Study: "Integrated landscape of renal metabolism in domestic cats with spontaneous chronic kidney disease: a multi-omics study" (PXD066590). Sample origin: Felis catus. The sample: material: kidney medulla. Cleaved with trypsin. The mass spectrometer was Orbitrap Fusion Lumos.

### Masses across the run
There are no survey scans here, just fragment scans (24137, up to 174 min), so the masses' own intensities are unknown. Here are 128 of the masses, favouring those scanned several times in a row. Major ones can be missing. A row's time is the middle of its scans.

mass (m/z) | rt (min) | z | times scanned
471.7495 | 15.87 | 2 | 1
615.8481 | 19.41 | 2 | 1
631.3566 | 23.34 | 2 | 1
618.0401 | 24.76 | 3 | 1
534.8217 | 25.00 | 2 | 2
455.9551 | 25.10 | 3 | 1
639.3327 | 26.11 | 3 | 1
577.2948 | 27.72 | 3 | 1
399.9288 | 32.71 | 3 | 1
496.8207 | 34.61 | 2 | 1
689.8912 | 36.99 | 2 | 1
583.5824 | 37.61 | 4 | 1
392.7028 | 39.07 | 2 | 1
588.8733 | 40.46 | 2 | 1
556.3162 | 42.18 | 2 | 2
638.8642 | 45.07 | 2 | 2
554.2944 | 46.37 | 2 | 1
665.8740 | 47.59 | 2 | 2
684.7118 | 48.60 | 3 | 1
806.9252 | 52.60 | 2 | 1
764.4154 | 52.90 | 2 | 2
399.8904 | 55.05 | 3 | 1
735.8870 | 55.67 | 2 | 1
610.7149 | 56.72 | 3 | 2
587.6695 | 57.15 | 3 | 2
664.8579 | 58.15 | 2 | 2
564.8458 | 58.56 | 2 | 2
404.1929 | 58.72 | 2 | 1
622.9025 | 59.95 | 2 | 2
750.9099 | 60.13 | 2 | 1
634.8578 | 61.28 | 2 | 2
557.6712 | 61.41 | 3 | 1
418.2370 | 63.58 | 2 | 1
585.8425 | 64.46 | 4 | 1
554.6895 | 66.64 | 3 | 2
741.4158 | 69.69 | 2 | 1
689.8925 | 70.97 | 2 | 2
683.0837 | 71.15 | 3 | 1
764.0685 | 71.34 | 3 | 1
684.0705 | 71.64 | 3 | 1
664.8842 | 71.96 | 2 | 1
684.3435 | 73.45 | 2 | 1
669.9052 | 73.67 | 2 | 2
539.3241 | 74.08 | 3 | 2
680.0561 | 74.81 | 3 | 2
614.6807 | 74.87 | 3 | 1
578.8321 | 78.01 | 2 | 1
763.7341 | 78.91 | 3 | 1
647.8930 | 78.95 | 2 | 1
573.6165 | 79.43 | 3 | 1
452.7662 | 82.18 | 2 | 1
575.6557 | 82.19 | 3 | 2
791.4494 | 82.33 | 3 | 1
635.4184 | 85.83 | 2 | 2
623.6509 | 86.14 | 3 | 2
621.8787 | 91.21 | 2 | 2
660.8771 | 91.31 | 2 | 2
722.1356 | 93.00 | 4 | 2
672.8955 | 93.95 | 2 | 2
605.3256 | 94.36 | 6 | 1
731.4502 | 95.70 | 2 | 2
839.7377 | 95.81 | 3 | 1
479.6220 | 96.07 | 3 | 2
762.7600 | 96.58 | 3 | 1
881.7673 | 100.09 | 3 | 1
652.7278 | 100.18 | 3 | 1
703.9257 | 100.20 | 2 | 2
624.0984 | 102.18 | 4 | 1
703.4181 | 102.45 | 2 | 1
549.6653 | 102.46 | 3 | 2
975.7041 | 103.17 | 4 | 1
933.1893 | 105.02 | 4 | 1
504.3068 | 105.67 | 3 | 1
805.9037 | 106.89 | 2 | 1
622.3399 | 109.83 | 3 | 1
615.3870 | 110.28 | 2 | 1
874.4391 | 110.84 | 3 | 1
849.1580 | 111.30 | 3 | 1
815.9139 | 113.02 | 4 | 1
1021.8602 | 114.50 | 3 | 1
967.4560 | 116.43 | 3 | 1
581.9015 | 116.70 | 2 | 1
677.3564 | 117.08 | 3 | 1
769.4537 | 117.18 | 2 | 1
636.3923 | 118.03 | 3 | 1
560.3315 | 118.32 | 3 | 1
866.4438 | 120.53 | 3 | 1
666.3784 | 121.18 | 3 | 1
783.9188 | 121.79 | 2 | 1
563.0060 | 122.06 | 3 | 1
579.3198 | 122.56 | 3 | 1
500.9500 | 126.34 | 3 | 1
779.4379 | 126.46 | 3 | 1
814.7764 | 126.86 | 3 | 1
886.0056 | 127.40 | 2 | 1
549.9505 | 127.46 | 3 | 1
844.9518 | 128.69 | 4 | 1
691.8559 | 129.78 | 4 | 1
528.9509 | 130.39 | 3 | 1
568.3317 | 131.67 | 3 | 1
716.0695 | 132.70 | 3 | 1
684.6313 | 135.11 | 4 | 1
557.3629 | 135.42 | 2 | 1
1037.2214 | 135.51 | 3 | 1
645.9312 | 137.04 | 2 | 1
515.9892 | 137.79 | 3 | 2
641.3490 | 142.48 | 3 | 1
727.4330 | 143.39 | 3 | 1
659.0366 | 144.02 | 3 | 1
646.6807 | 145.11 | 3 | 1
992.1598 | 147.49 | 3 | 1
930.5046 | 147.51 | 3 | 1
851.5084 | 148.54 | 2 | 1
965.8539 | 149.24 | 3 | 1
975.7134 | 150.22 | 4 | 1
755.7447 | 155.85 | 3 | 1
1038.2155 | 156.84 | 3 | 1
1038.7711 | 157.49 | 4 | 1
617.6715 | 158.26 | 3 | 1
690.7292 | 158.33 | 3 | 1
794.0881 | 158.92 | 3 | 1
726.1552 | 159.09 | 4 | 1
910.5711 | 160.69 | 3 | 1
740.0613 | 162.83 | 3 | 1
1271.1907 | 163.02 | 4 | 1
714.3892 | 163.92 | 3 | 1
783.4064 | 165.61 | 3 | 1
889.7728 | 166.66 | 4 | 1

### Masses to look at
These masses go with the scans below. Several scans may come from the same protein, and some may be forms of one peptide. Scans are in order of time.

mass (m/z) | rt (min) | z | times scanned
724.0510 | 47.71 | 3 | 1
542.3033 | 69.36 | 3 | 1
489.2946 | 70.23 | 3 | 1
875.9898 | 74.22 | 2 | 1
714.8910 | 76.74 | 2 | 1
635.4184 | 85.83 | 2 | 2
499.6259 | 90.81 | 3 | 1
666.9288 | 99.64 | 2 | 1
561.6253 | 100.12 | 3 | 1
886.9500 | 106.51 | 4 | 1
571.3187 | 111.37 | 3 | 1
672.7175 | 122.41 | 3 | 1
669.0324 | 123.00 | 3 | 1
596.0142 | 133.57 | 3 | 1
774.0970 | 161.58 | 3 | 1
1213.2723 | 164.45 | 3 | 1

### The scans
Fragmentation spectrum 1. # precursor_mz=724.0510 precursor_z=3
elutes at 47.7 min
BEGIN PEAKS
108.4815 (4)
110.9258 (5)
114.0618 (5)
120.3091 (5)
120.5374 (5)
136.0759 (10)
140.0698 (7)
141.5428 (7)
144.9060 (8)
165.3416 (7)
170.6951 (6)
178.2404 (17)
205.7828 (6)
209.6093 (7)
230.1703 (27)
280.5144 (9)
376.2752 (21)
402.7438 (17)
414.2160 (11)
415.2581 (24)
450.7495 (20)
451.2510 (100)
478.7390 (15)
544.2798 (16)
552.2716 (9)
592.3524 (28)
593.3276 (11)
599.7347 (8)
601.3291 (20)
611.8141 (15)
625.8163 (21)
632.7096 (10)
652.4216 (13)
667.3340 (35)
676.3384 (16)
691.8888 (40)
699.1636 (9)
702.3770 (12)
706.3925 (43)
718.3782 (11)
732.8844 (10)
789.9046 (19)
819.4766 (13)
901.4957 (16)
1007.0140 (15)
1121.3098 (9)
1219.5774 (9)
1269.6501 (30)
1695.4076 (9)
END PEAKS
Best match: (tmt)-LRTEGDGEYTLNSEK(tmt)
Estimated confidence: 99%
Close rivals: none
Protein: Haptoglobin (E3UTY9)
Ion assignments: 136.0759 -> immonium Y, 230.1703 -> cleaved tag, 376.2752 -> y1, 451.2510 -> b6 2+, 544.2798 -> b8 2+, 592.3524 -> y3, 625.8163 -> b9 2+, 667.3340 -> b10-H2O 2+, 676.3384 -> b10 2+, 706.3925 -> y4, 718.3782 -> p-NH3 3+, 732.8844 -> b11 2+, 789.9046 -> b12 2+, 819.4766 -> y5, 901.4957 -> b6, 1269.6501 -> y9

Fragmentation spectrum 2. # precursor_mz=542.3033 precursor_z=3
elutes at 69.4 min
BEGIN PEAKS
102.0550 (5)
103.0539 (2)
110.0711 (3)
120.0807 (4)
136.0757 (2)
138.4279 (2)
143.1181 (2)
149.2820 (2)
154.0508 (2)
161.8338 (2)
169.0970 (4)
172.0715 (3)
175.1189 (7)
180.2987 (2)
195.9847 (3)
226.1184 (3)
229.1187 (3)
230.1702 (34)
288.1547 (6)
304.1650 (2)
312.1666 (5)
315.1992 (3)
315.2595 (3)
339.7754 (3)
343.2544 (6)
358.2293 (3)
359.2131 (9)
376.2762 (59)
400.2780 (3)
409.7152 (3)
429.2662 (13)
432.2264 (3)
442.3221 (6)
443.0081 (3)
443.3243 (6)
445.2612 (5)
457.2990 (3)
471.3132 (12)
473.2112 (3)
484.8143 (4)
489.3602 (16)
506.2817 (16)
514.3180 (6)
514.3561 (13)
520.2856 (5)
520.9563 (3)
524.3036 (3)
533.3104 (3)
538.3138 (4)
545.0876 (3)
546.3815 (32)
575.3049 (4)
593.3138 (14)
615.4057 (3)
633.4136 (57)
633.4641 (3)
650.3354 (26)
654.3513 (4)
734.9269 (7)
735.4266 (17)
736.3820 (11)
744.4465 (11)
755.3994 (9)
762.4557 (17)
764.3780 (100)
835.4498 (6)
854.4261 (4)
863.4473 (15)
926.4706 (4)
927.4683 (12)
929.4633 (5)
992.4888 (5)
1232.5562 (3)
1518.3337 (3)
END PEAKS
Best match: (tmt)-EFSGNVESGLK(tmt)
Estimated confidence: 99%
Close rivals: none
Protein: Annexin (PPP3CB, A0ABI7ZKJ9)
Ion assignments: 102.0550 -> immonium E, 120.0807 -> immonium F, 172.0715 -> int. GN, 229.1187 -> int. VE, 230.1702 -> cleaved tag, 359.2131 -> b1, 376.2762 -> y1, 489.3602 -> y2, 506.2817 -> b2, 546.3815 -> y3, 575.3049 -> b3-H2O, 593.3138 -> b3, 615.4057 -> y4-H2O, 633.4136 -> y4, 650.3354 -> b4, 736.3820 -> a5, 744.4465 -> y5-H2O, 762.4557 -> y5, 764.3780 -> b5, 835.4498 -> a6, 863.4473 -> b6, 992.4888 -> b7

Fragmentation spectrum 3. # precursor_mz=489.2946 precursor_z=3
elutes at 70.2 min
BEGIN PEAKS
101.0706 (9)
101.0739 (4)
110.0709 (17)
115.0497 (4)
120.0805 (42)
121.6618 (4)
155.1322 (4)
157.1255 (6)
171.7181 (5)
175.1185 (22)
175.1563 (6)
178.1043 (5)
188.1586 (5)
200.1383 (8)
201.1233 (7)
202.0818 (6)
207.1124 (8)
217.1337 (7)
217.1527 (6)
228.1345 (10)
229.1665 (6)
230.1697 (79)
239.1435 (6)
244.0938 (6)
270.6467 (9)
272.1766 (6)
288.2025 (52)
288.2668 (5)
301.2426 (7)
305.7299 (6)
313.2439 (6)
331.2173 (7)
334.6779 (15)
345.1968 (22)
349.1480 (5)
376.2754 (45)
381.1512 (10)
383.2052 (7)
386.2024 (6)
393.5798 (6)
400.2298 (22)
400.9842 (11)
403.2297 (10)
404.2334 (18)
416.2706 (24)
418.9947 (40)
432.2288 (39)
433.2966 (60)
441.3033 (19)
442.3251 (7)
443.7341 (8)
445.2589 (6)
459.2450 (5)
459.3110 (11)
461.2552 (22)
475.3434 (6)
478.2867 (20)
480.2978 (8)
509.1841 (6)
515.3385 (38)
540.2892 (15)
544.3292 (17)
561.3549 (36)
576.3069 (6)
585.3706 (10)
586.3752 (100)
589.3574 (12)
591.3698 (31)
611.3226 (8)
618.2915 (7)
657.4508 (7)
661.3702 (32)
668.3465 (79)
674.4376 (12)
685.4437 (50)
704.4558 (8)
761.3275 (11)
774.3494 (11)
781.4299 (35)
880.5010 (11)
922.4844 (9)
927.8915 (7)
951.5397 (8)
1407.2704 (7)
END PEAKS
Best match: (tmt)-SVVAVLGAHDLR
Estimated confidence: 99%
Close rivals: none
Protein: Peptidase S1 domain-containing protein (ELANE, A0ABI8A6X0)
Ion assignments: 110.0709 -> immonium H, 175.1185 -> y1, 230.1697 -> cleaved tag, 270.6467 -> y4 2+, 288.2025 -> y2, 334.6779 -> y6 2+, 381.1512 -> int. GAHD, 386.2024 -> y3-NH3, 403.2297 -> y3, 416.2706 -> b2, 515.3385 -> b3, 540.2892 -> y4, 586.3752 -> b4, 611.3226 -> y5, 657.4508 -> a5, 668.3465 -> y6, 685.4437 -> b5, 781.4299 -> y7, 880.5010 -> y8, 951.5397 -> y9

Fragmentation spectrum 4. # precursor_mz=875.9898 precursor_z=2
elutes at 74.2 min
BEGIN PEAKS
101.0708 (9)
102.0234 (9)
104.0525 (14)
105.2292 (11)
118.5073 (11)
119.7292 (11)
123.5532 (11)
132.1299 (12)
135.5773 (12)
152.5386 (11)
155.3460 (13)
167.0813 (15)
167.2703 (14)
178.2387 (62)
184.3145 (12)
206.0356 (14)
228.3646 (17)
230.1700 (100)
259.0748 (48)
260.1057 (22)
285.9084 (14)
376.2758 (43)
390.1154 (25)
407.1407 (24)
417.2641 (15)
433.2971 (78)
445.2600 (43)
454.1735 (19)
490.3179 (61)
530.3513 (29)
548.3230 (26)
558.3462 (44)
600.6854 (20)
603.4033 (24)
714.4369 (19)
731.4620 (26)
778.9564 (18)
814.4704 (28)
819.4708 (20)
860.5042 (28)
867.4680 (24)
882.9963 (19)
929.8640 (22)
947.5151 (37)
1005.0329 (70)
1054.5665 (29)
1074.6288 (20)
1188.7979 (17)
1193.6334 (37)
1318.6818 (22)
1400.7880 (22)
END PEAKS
Best match: (tmt)-AGSLPNYATVN(deam)GK(tmt)
Estimated confidence: 99%
Close rivals: none
Protein: Tensin 1 (TNS1, A0ABI7Y9K7)
Ion assignments: 230.1700 -> cleaved tag, 376.2758 -> y1, 417.2641 -> a3, 433.2971 -> y2, 445.2600 -> b3, 530.3513 -> a4, 548.3230 -> y3, 558.3462 -> b4, 819.4708 -> y6, 867.4680 -> p-NH3 2+, 1193.6334 -> y9, 1318.6818 -> b11

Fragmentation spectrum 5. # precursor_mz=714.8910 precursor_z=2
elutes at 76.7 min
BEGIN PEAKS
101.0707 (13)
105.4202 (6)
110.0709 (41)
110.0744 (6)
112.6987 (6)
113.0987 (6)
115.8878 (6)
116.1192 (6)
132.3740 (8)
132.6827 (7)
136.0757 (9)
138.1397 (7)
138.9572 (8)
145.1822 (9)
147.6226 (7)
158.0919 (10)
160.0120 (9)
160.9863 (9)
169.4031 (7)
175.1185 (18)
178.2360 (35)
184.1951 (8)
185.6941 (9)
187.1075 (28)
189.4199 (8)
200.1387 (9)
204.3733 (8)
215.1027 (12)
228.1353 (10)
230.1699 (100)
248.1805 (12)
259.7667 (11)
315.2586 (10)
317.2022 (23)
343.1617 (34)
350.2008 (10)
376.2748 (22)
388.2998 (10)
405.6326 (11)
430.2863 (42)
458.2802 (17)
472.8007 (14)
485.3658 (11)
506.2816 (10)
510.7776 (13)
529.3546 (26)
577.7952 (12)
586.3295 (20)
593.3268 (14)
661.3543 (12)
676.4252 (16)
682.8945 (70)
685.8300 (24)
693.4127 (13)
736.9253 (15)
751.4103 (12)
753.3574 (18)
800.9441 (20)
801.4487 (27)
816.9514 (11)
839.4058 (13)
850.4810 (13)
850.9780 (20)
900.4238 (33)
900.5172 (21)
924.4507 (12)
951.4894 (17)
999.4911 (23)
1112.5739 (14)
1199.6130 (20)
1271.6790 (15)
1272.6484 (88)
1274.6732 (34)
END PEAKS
Best match: (tmt)-SLVFC(cam)C(cam)GK(tmt)
Estimated confidence: 99%
Close rivals: none
Protein: 2-oxoadipate dehydrogenase complex component E1 (DHTKD1, A0ABI7Y358)
Ion assignments: 230.1699 -> cleaved tag, 317.2022 -> b1, 376.2748 -> y1, 430.2863 -> b2, 529.3546 -> b3, 593.3268 -> y3, 676.4252 -> b4, 753.3574 -> y4, 900.4238 -> y5, 999.4911 -> y6, 1112.5739 -> y7

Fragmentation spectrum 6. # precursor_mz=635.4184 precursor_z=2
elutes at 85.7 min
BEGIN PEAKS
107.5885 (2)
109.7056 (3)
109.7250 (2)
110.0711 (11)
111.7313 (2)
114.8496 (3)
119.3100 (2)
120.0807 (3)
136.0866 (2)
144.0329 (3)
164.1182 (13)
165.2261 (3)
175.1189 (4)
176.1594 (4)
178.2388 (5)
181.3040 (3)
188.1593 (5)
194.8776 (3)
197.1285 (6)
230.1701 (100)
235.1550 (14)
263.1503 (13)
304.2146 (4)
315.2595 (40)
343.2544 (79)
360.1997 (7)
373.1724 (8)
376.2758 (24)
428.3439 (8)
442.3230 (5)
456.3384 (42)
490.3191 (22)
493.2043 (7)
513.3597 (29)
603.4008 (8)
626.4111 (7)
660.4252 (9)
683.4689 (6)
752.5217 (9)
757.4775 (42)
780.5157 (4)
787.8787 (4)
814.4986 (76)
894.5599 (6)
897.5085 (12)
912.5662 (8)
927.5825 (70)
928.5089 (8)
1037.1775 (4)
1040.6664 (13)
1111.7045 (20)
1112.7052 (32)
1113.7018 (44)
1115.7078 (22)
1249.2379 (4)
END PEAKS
Best match: (tmt)-ILGPGLNK(tmt)
Estimated confidence: 99%
Close rivals: none
Protein: Ribosomal protein (RPL10A, A0ABI8AAZ4)
Ion assignments: 230.1701 -> cleaved tag, 315.2595 -> a1, 343.2544 -> b1, 376.2758 -> y1, 428.3439 -> a2, 456.3384 -> b2, 490.3191 -> y2, 513.3597 -> b3, 603.4008 -> y3, 626.4111 -> p-H2O 2+, 660.4252 -> y4, 752.5217 -> a6, 757.4775 -> y5, 780.5157 -> b6, 814.4986 -> y6, 894.5599 -> b7, 927.5825 -> y7

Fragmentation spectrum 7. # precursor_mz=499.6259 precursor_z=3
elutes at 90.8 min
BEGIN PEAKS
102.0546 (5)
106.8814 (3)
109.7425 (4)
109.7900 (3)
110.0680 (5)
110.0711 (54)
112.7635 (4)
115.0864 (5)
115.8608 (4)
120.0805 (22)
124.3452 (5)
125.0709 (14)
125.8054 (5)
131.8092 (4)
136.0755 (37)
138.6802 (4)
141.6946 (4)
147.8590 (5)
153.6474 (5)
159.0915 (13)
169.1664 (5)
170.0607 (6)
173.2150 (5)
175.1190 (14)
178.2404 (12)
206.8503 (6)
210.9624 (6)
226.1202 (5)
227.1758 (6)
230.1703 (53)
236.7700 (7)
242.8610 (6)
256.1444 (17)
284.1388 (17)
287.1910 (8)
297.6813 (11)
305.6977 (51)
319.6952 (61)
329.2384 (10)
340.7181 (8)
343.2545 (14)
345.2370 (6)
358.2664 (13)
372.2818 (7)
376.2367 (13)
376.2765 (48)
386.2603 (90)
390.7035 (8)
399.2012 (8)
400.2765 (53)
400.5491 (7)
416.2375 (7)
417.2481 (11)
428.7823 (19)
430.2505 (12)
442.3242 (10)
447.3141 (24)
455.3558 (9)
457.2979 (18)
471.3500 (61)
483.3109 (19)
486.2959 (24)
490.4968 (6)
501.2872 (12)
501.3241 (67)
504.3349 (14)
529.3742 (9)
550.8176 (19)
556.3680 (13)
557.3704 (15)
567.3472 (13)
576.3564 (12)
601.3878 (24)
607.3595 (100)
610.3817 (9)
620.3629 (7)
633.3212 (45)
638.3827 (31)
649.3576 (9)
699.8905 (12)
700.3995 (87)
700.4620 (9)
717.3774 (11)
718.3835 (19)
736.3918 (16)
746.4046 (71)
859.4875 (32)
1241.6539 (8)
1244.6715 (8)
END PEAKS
Best match: (tmt)-VATHLLSELER
Estimated confidence: 99%
Close rivals: none
Protein: Adhesion G protein-coupled receptor E5 (ADGRE1, A0ABI8AS67)
Ion assignments: 102.0546 -> immonium E, 110.0711 -> immonium H, 175.1190 -> y1, 230.1703 -> cleaved tag, 319.6952 -> b4 2+, 329.2384 -> b1, 372.2818 -> a2, 376.2367 -> b5 2+, 400.2765 -> b2, 417.2481 -> y3, 430.2505 -> y7 2+, 483.3109 -> b3-H2O, 501.3241 -> b3, 633.3212 -> y5, 638.3827 -> b4, 746.4046 -> y6, 859.4875 -> y7

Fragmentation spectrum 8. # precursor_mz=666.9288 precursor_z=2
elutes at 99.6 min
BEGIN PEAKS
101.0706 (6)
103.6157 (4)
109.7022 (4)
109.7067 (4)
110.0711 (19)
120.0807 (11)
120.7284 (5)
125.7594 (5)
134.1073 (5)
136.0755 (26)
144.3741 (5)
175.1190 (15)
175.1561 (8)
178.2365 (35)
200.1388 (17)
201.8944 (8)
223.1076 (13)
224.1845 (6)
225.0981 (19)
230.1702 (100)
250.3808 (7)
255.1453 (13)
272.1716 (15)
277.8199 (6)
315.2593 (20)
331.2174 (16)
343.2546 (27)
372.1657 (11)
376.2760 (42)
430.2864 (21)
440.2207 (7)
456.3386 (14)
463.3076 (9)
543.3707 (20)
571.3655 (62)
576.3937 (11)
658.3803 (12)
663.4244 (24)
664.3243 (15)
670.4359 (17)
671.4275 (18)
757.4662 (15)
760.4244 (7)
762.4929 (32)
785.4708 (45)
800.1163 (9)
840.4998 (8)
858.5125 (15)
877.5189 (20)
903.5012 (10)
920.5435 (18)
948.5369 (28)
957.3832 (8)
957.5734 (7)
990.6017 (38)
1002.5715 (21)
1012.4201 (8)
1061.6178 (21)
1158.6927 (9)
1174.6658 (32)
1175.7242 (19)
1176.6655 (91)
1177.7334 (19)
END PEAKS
Best match: (tmt)-IIDVSTVK(tmt)
Estimated confidence: 99%
Close rivals: none
Protein: Exonuclease domain-containing protein (REXO2, A0ABI7YM49)
Ion assignments: 230.1702 -> cleaved tag, 315.2593 -> a1, 343.2546 -> b1, 376.2760 -> y1, 456.3386 -> b2, 543.3707 -> a3, 571.3655 -> b3, 576.3937 -> y3, 663.4244 -> y4, 670.4359 -> b4, 757.4662 -> b5, 762.4929 -> y5, 840.4998 -> b6-H2O, 858.5125 -> b6, 877.5189 -> y6, 957.5734 -> b7, 990.6017 -> y7
Apparently also in the isolation window: (tmt)-TVLQNYLPR, 2+, precursor 666.90. Ions: 175.1190 -> y1, 272.1716 -> y2, 430.2864 -> b2, 671.4275 -> b4, 785.4708 -> b5, 903.5012 -> y7, 948.5369 -> b6, 1002.5715 -> y8, 1061.6178 -> b7

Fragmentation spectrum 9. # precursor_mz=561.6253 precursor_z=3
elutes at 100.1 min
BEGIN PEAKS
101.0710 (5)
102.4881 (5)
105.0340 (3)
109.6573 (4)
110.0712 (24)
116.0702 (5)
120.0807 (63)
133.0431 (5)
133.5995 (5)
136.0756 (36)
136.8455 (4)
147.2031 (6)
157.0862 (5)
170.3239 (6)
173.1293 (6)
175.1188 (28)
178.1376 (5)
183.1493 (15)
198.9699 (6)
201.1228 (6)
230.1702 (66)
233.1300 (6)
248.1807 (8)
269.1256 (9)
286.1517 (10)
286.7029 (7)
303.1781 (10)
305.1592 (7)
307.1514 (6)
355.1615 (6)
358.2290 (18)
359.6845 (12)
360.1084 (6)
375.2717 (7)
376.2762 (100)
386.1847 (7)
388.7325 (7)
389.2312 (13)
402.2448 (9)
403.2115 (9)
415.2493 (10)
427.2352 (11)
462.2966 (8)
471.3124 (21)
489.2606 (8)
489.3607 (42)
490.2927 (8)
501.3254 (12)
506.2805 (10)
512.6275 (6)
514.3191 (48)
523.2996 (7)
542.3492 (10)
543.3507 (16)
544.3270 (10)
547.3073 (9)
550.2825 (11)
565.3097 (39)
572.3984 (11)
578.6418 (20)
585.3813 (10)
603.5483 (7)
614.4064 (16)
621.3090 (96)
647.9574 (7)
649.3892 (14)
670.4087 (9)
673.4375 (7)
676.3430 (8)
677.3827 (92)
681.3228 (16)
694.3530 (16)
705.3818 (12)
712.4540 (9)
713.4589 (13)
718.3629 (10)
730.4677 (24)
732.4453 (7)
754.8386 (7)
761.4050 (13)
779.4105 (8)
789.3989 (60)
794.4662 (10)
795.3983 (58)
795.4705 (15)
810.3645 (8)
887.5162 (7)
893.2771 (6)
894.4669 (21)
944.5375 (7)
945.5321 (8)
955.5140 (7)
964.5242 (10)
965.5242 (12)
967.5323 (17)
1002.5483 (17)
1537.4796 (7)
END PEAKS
Best match: (tmt)-EFDPAVTEYVQR
Estimated confidence: 99%
Close rivals: none
Protein: Fructose-1,6-bisphosphatase 1 (FBP1, A0ABI7WF20)
Ion assignments: 101.0710 -> immonium Q, 120.0807 -> immonium F, 136.0756 -> immonium Y, 175.1188 -> y1, 230.1702 -> cleaved tag, 286.1517 -> y2-NH3, 303.1781 -> y2, 402.2448 -> y3, 506.2805 -> b2, 565.3097 -> y4, 621.3090 -> b3, 676.3430 -> y5-H2O, 694.3530 -> y5, 718.3629 -> b4, 761.4050 -> a5, 789.3989 -> b5, 795.3983 -> y6, 894.4669 -> y7

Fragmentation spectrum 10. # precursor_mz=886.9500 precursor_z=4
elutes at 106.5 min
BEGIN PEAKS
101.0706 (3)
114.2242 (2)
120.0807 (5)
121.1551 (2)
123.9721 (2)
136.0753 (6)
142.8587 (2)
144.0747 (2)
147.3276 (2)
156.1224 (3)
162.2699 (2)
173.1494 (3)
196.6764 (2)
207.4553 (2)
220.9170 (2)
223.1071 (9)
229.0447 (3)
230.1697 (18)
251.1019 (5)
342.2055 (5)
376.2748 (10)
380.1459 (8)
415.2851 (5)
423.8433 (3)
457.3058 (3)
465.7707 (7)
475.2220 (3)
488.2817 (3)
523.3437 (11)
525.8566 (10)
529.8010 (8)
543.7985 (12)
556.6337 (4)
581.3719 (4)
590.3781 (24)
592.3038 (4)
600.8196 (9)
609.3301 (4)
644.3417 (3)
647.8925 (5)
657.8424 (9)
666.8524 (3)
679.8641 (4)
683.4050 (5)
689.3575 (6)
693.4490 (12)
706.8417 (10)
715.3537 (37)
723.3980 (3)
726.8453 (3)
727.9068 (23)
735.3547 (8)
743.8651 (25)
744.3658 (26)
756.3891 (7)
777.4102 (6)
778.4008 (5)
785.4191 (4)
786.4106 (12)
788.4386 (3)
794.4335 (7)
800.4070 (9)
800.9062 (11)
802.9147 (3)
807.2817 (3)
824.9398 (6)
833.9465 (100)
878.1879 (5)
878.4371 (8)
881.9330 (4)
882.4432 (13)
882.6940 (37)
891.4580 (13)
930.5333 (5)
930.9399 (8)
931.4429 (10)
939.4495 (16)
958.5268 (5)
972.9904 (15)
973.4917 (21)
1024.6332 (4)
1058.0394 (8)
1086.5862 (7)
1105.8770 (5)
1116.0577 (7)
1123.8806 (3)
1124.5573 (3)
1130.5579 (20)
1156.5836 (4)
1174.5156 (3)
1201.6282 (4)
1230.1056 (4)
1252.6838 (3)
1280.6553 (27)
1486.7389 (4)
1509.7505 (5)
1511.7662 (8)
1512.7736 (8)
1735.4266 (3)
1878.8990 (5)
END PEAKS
Best match: (tmt)-ARPEGAFQNNDGLYDPDC(cam)DEK(tmt)GLFK(tmt) as its M+1 isotope
Estimated confidence: 99%
Close rivals: none
Protein: Epithelial cell adhesion molecule (EPCAM, A0ABI7X5K1)
Ion assignments: 101.0706 -> immonium Q, 120.0807 -> immonium F, 136.0753 -> immonium Y, 230.1697 -> cleaved tag, 342.2055 -> b4 2+, 376.2748 -> y1, 415.2851 -> int. K(tmt)G, 457.3058 -> b2, 523.3437 -> y2, 525.8566 -> y5 2+, 543.7985 -> b8 2+, 581.3719 -> y6-H2O 2+, 590.3781 -> y6 2+, 592.3038 -> b9-NH3 2+, 600.8196 -> b9 2+, 647.8925 -> y7 2+, 657.8424 -> b10 2+, 683.4050 -> b4, 693.4490 -> y4, 706.8417 -> b11-NH3 2+, 715.3537 -> b11 2+, 723.3980 -> b5-NH3, 727.9068 -> y8 2+, 735.3547 -> b12-NH3 2+, 743.8651 -> b12 2+, 744.3658 -> b12 2+ 13C, 785.4191 -> y9 2+, 794.4335 -> b6-NH3, 800.4070 -> b13 2+, 800.9062 -> b13 2+ 13C, 824.9398 -> y10-H2O 2+, 833.9465 -> y10 2+, 881.9330 -> b14 2+, 882.4432 -> p-NH3 4+, 882.6940 -> p-NH3 4+ 13C, 891.4580 -> y11 2+, 930.5333 -> a7, 930.9399 -> b15-NH3 2+, 931.4429 -> b15-NH3 2+ 13C, 939.4495 -> b15 2+, 958.5268 -> b7, 972.9904 -> y12 2+, 973.4917 -> y12 2+ 13C, 1058.0394 -> y14 2+, 1086.5862 -> b8, 1174.5156 -> b19-NH3 2+

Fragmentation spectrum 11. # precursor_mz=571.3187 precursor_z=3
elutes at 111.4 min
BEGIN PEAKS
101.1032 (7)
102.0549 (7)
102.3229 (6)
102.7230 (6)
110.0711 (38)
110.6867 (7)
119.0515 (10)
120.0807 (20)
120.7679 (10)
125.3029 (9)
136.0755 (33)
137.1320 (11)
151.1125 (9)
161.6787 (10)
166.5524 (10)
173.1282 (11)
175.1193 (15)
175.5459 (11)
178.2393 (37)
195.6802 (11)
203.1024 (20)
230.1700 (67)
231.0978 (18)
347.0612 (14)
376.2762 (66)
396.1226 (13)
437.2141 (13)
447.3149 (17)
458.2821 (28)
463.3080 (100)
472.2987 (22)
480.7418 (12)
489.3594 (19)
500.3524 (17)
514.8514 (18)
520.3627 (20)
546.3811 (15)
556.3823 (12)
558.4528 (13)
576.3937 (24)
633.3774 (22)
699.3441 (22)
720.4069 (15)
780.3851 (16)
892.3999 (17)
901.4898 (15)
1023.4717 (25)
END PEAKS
Best match: TELDAHLENLLSK(tmt)
Estimated confidence: 99%
Close rivals: none
Protein: Endophilin-B1 (SH3GLB1, A0ABI7YU88)
Ion assignments: 102.0549 -> immonium E, 110.0711 -> immonium H, 203.1024 -> a2, 230.1700 -> cleaved tag, 231.0978 -> b2, 376.2762 -> y1, 437.2141 -> int. LDAH, 463.3080 -> y2, 576.3937 -> y3, 780.3851 -> b7, 1023.4717 -> b9

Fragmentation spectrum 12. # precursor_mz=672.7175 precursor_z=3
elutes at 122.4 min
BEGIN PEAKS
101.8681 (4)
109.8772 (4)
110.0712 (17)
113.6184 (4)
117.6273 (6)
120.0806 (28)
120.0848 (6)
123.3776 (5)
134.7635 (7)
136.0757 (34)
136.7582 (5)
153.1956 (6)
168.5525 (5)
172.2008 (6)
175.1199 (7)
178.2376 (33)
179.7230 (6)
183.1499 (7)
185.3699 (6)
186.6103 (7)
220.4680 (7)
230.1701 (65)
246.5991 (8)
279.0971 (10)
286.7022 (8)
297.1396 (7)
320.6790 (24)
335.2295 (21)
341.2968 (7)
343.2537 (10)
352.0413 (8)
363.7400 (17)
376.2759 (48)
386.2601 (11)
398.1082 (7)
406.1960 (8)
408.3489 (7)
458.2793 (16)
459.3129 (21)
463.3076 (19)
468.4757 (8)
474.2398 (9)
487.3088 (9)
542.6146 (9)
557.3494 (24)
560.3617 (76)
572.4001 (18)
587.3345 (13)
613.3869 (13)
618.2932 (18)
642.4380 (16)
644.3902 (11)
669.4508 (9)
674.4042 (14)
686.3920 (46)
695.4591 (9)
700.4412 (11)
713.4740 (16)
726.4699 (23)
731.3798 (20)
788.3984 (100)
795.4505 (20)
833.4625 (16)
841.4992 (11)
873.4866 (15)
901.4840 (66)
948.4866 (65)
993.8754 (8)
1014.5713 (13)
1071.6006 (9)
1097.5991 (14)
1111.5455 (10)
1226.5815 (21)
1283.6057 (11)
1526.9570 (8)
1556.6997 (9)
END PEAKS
Best match: (tmt)-EDSGIGILTLNNPSK(tmt)
Estimated confidence: 99%
Close rivals: none
Protein: Ethylmalonyl-CoA decarboxylase (ECHDC1, A0ABI7XGP5)
Ion assignments: 230.1701 -> cleaved tag, 376.2759 -> y1, 463.3076 -> y2, 474.2398 -> b2, 560.3617 -> y3, 618.2932 -> b4, 674.4042 -> y4, 731.3798 -> b5, 788.3984 -> b6, 873.4866 -> a7, 901.4840 -> b7, 1014.5713 -> b8, 1097.5991 -> b9-H2O

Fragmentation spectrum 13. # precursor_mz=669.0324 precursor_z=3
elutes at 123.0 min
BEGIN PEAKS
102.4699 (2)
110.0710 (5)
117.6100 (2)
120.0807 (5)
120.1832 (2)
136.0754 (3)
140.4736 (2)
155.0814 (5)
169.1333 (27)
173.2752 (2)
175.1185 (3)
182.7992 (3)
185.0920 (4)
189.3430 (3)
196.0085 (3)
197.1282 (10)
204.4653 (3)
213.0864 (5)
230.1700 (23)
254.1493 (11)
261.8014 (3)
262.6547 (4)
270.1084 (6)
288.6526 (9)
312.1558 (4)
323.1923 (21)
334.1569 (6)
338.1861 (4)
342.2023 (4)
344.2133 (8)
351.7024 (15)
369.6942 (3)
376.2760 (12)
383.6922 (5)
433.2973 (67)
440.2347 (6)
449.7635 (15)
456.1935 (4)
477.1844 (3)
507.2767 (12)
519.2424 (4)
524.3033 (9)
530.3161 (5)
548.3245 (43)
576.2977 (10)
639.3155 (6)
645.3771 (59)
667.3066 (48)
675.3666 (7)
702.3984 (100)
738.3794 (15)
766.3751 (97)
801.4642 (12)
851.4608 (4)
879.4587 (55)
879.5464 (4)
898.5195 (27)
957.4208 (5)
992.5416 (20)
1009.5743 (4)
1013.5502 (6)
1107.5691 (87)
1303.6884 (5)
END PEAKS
Best match: (tmt)-NYC(cam)VILDPVGPDGK(tmt)
Estimated confidence: 99%
Close rivals: none
Protein: Major vault protein (MVP, A0ABI7ZBV4)
Ion assignments: 136.0754 -> immonium Y, 155.0814 -> int. GP, 169.1333 -> int. PV-CO, 185.0920 -> int. DP-CO, 197.1282 -> int. PV, 213.0864 -> int. DP, 230.1700 -> cleaved tag, 254.1493 -> int. PVG, 270.1084 -> int. GPD, 312.1558 -> int. DPV, 323.1923 -> y4 2+, 342.2023 -> int. ILD, 344.2133 -> b1, 351.7024 -> y5 2+, 376.2760 -> y1, 433.2973 -> y2, 449.7635 -> y7 2+, 507.2767 -> b2, 530.3161 -> y3-H2O, 548.3245 -> y3, 639.3155 -> a3, 645.3771 -> y4, 667.3066 -> b3, 702.3984 -> y5, 738.3794 -> a4, 766.3751 -> b4, 801.4642 -> y6, 851.4608 -> a5, 879.4587 -> b5, 898.5195 -> y7, 992.5416 -> b6, 1013.5502 -> y8, 1107.5691 -> b7, 1303.6884 -> b9

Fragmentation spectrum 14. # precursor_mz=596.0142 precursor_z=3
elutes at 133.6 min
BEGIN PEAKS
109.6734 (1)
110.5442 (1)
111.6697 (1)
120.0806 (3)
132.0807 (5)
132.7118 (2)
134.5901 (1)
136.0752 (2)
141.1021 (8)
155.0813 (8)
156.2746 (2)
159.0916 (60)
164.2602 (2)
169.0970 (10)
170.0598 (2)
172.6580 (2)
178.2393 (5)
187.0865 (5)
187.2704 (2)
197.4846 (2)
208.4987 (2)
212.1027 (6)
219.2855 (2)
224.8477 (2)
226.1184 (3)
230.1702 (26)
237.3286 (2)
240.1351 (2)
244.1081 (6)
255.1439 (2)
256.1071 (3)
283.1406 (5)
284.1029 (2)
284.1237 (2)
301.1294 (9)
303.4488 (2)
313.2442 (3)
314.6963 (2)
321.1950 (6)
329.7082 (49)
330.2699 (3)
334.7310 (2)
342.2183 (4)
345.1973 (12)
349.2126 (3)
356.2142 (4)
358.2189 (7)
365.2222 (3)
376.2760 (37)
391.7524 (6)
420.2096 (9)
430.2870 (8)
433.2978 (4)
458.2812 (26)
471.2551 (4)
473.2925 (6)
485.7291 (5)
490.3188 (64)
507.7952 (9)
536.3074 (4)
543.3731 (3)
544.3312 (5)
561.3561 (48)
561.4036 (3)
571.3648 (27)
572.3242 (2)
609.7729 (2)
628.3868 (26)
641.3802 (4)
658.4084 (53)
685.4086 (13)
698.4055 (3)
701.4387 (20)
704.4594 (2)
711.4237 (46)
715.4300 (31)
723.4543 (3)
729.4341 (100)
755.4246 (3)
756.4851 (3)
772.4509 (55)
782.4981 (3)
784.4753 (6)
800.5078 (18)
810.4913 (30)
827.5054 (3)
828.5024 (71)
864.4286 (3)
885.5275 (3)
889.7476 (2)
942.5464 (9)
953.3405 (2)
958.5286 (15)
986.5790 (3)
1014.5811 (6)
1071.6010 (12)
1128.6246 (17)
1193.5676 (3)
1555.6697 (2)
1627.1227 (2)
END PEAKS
Best match: (tmt)-DLLGTVWGGPANK(tmt)
Estimated confidence: 99%
Close rivals: none
Protein: Ethylmalonyl-CoA decarboxylase (ECHDC1, A0ABI7XGP5)
Ion assignments: 141.1021 -> int. PA-CO, 155.0813 -> int. GP, 159.0916 -> immonium W, 169.0970 -> int. PA, 212.1027 -> int. GGP, 226.1184 -> int. GPA, 230.1702 -> cleaved tag, 244.1081 -> int. WG, 283.1406 -> int. PAN, 301.1294 -> int. WGG, 321.1950 -> y4-NH3 2+, 329.7082 -> y4 2+, 345.1973 -> b1, 358.2189 -> y5 2+, 376.2760 -> y1, 430.2870 -> a2, 458.2812 -> b2, 471.2551 -> y7-NH3 2+, 473.2925 -> y2-NH3, 490.3188 -> y2, 543.3731 -> a3, 544.3312 -> y3-NH3, 561.3561 -> y3, 571.3648 -> b3, 628.3868 -> b4, 641.3802 -> y4-NH3, 658.4084 -> y4, 698.4055 -> y5-NH3, 701.4387 -> a5, 711.4237 -> b5-H2O, 715.4300 -> y5, 729.4341 -> b5, 755.4246 -> y6-NH3, 772.4509 -> y6, 800.5078 -> a6, 810.4913 -> b6-H2O, 828.5024 -> b6, 958.5286 -> y7, 1014.5811 -> b7, 1071.6010 -> b8, 1128.6246 -> b9

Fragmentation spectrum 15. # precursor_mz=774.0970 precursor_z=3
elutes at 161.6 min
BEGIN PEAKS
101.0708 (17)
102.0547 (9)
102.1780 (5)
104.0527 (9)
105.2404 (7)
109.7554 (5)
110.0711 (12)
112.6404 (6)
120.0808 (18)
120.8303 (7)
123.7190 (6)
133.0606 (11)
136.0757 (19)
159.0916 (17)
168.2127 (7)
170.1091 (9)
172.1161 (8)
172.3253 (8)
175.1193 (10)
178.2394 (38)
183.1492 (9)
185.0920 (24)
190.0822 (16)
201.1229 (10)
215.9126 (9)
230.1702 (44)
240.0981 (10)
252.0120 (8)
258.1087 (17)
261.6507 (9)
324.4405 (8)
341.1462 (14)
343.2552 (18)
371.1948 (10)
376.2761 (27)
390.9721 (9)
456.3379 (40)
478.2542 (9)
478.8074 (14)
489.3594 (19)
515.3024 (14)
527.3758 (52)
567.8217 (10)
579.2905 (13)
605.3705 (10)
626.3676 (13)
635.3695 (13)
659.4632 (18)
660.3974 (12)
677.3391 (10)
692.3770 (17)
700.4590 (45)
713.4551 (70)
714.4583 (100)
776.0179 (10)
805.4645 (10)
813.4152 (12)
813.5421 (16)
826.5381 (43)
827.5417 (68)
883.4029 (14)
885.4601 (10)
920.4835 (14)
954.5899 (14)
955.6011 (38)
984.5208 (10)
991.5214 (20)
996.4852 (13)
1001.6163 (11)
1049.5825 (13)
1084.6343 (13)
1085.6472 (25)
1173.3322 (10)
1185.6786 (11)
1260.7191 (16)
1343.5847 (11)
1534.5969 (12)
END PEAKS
Best match: (tmt)-ILPFLSTEQAADILMTTAR
Estimated confidence: 99%
Close rivals: none
Protein: Protein PAT1 homolog 1 (PATL1, A0ABI8AQA9)
Ion assignments: 101.0708 -> immonium Q, 102.0547 -> immonium E, 104.0527 -> immonium M, 120.0808 -> immonium F, 175.1193 -> y1, 230.1702 -> cleaved tag, 343.2552 -> b1, 456.3379 -> b2, 579.2905 -> y5, 692.3770 -> y6, 700.4590 -> b4, 805.4645 -> y7, 813.5421 -> b5, 920.4835 -> y8, 991.5214 -> y9, 1001.6163 -> b7

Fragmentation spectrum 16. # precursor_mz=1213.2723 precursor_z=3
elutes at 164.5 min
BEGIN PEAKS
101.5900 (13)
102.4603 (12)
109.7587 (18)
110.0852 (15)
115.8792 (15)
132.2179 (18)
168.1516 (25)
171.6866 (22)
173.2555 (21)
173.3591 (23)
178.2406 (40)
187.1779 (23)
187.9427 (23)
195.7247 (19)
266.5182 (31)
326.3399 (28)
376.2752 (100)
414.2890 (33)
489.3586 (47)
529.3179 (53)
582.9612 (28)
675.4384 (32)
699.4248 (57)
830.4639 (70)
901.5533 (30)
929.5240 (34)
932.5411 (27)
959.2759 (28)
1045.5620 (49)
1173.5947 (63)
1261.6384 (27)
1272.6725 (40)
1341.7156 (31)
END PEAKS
Best match: (tmt)-ALDIGMVDEVLQSSGETEC(cam)LEEAQEWLK(tmt)
Estimated confidence: 90%
Close rivals: none
Protein: Ethylmalonyl-CoA decarboxylase (ECHDC1, A0ABI7XGP5)
Ion assignments: 376.2752 -> y1, 414.2890 -> b2, 489.3586 -> y2, 529.3179 -> b3, 675.4384 -> y3, 699.4248 -> b5, 830.4639 -> b6, 929.5240 -> b7, 932.5411 -> y5, 1173.5947 -> b9, 1272.6725 -> b10

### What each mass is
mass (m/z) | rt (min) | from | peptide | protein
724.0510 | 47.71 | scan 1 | (tmt)-LRTEGDGEYTLNSEK(tmt) | Haptoglobin (E3UTY9)
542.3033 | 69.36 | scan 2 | (tmt)-EFSGNVESGLK(tmt) | PPP3CB
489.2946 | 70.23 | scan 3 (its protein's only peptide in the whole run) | (tmt)-SVVAVLGAHDLR | ELANE (rests on one peptide)
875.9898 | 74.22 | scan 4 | (tmt)-AGSLPNYATVN(deam)GK(tmt) | TNS1
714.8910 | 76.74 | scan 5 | (tmt)-SLVFC(cam)C(cam)GK(tmt) | DHTKD1
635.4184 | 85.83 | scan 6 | (tmt)-ILGPGLNK(tmt) | RPL10A
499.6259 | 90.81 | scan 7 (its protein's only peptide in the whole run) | (tmt)-VATHLLSELER | ADGRE1 (rests on one peptide)
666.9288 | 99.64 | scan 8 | (tmt)-IIDVSTVK(tmt) | REXO2
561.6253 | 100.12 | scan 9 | (tmt)-EFDPAVTEYVQR | FBP1
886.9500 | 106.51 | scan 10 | (tmt)-ARPEGAFQNNDGLYDPDC(cam)DEK(tmt)GLFK(tmt) as its M+1 isotope | EPCAM
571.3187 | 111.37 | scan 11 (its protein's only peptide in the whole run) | TELDAHLENLLSK(tmt) | SH3GLB1 (rests on one peptide)
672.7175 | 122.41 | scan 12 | (tmt)-EDSGIGILTLNNPSK(tmt) | ECHDC1
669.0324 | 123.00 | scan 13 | (tmt)-NYC(cam)VILDPVGPDGK(tmt) | MVP
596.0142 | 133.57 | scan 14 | (tmt)-DLLGTVWGGPANK(tmt) | ECHDC1
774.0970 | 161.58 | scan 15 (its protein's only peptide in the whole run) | (tmt)-ILPFLSTEQAADILMTTAR | PATL1 (rests on one peptide)
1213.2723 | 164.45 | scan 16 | (tmt)-ALDIGMVDEVLQSSGETEC(cam)LEEAQEWLK(tmt) | ECHDC1

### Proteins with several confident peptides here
- Scans 12, 14 and 16: 3 peptides of Ethylmalonyl-CoA decarboxylase (ECHDC1, A0ABI7XGP5). These scans cover residues 60-74, 223-250 and 284-296 of its 307 residues.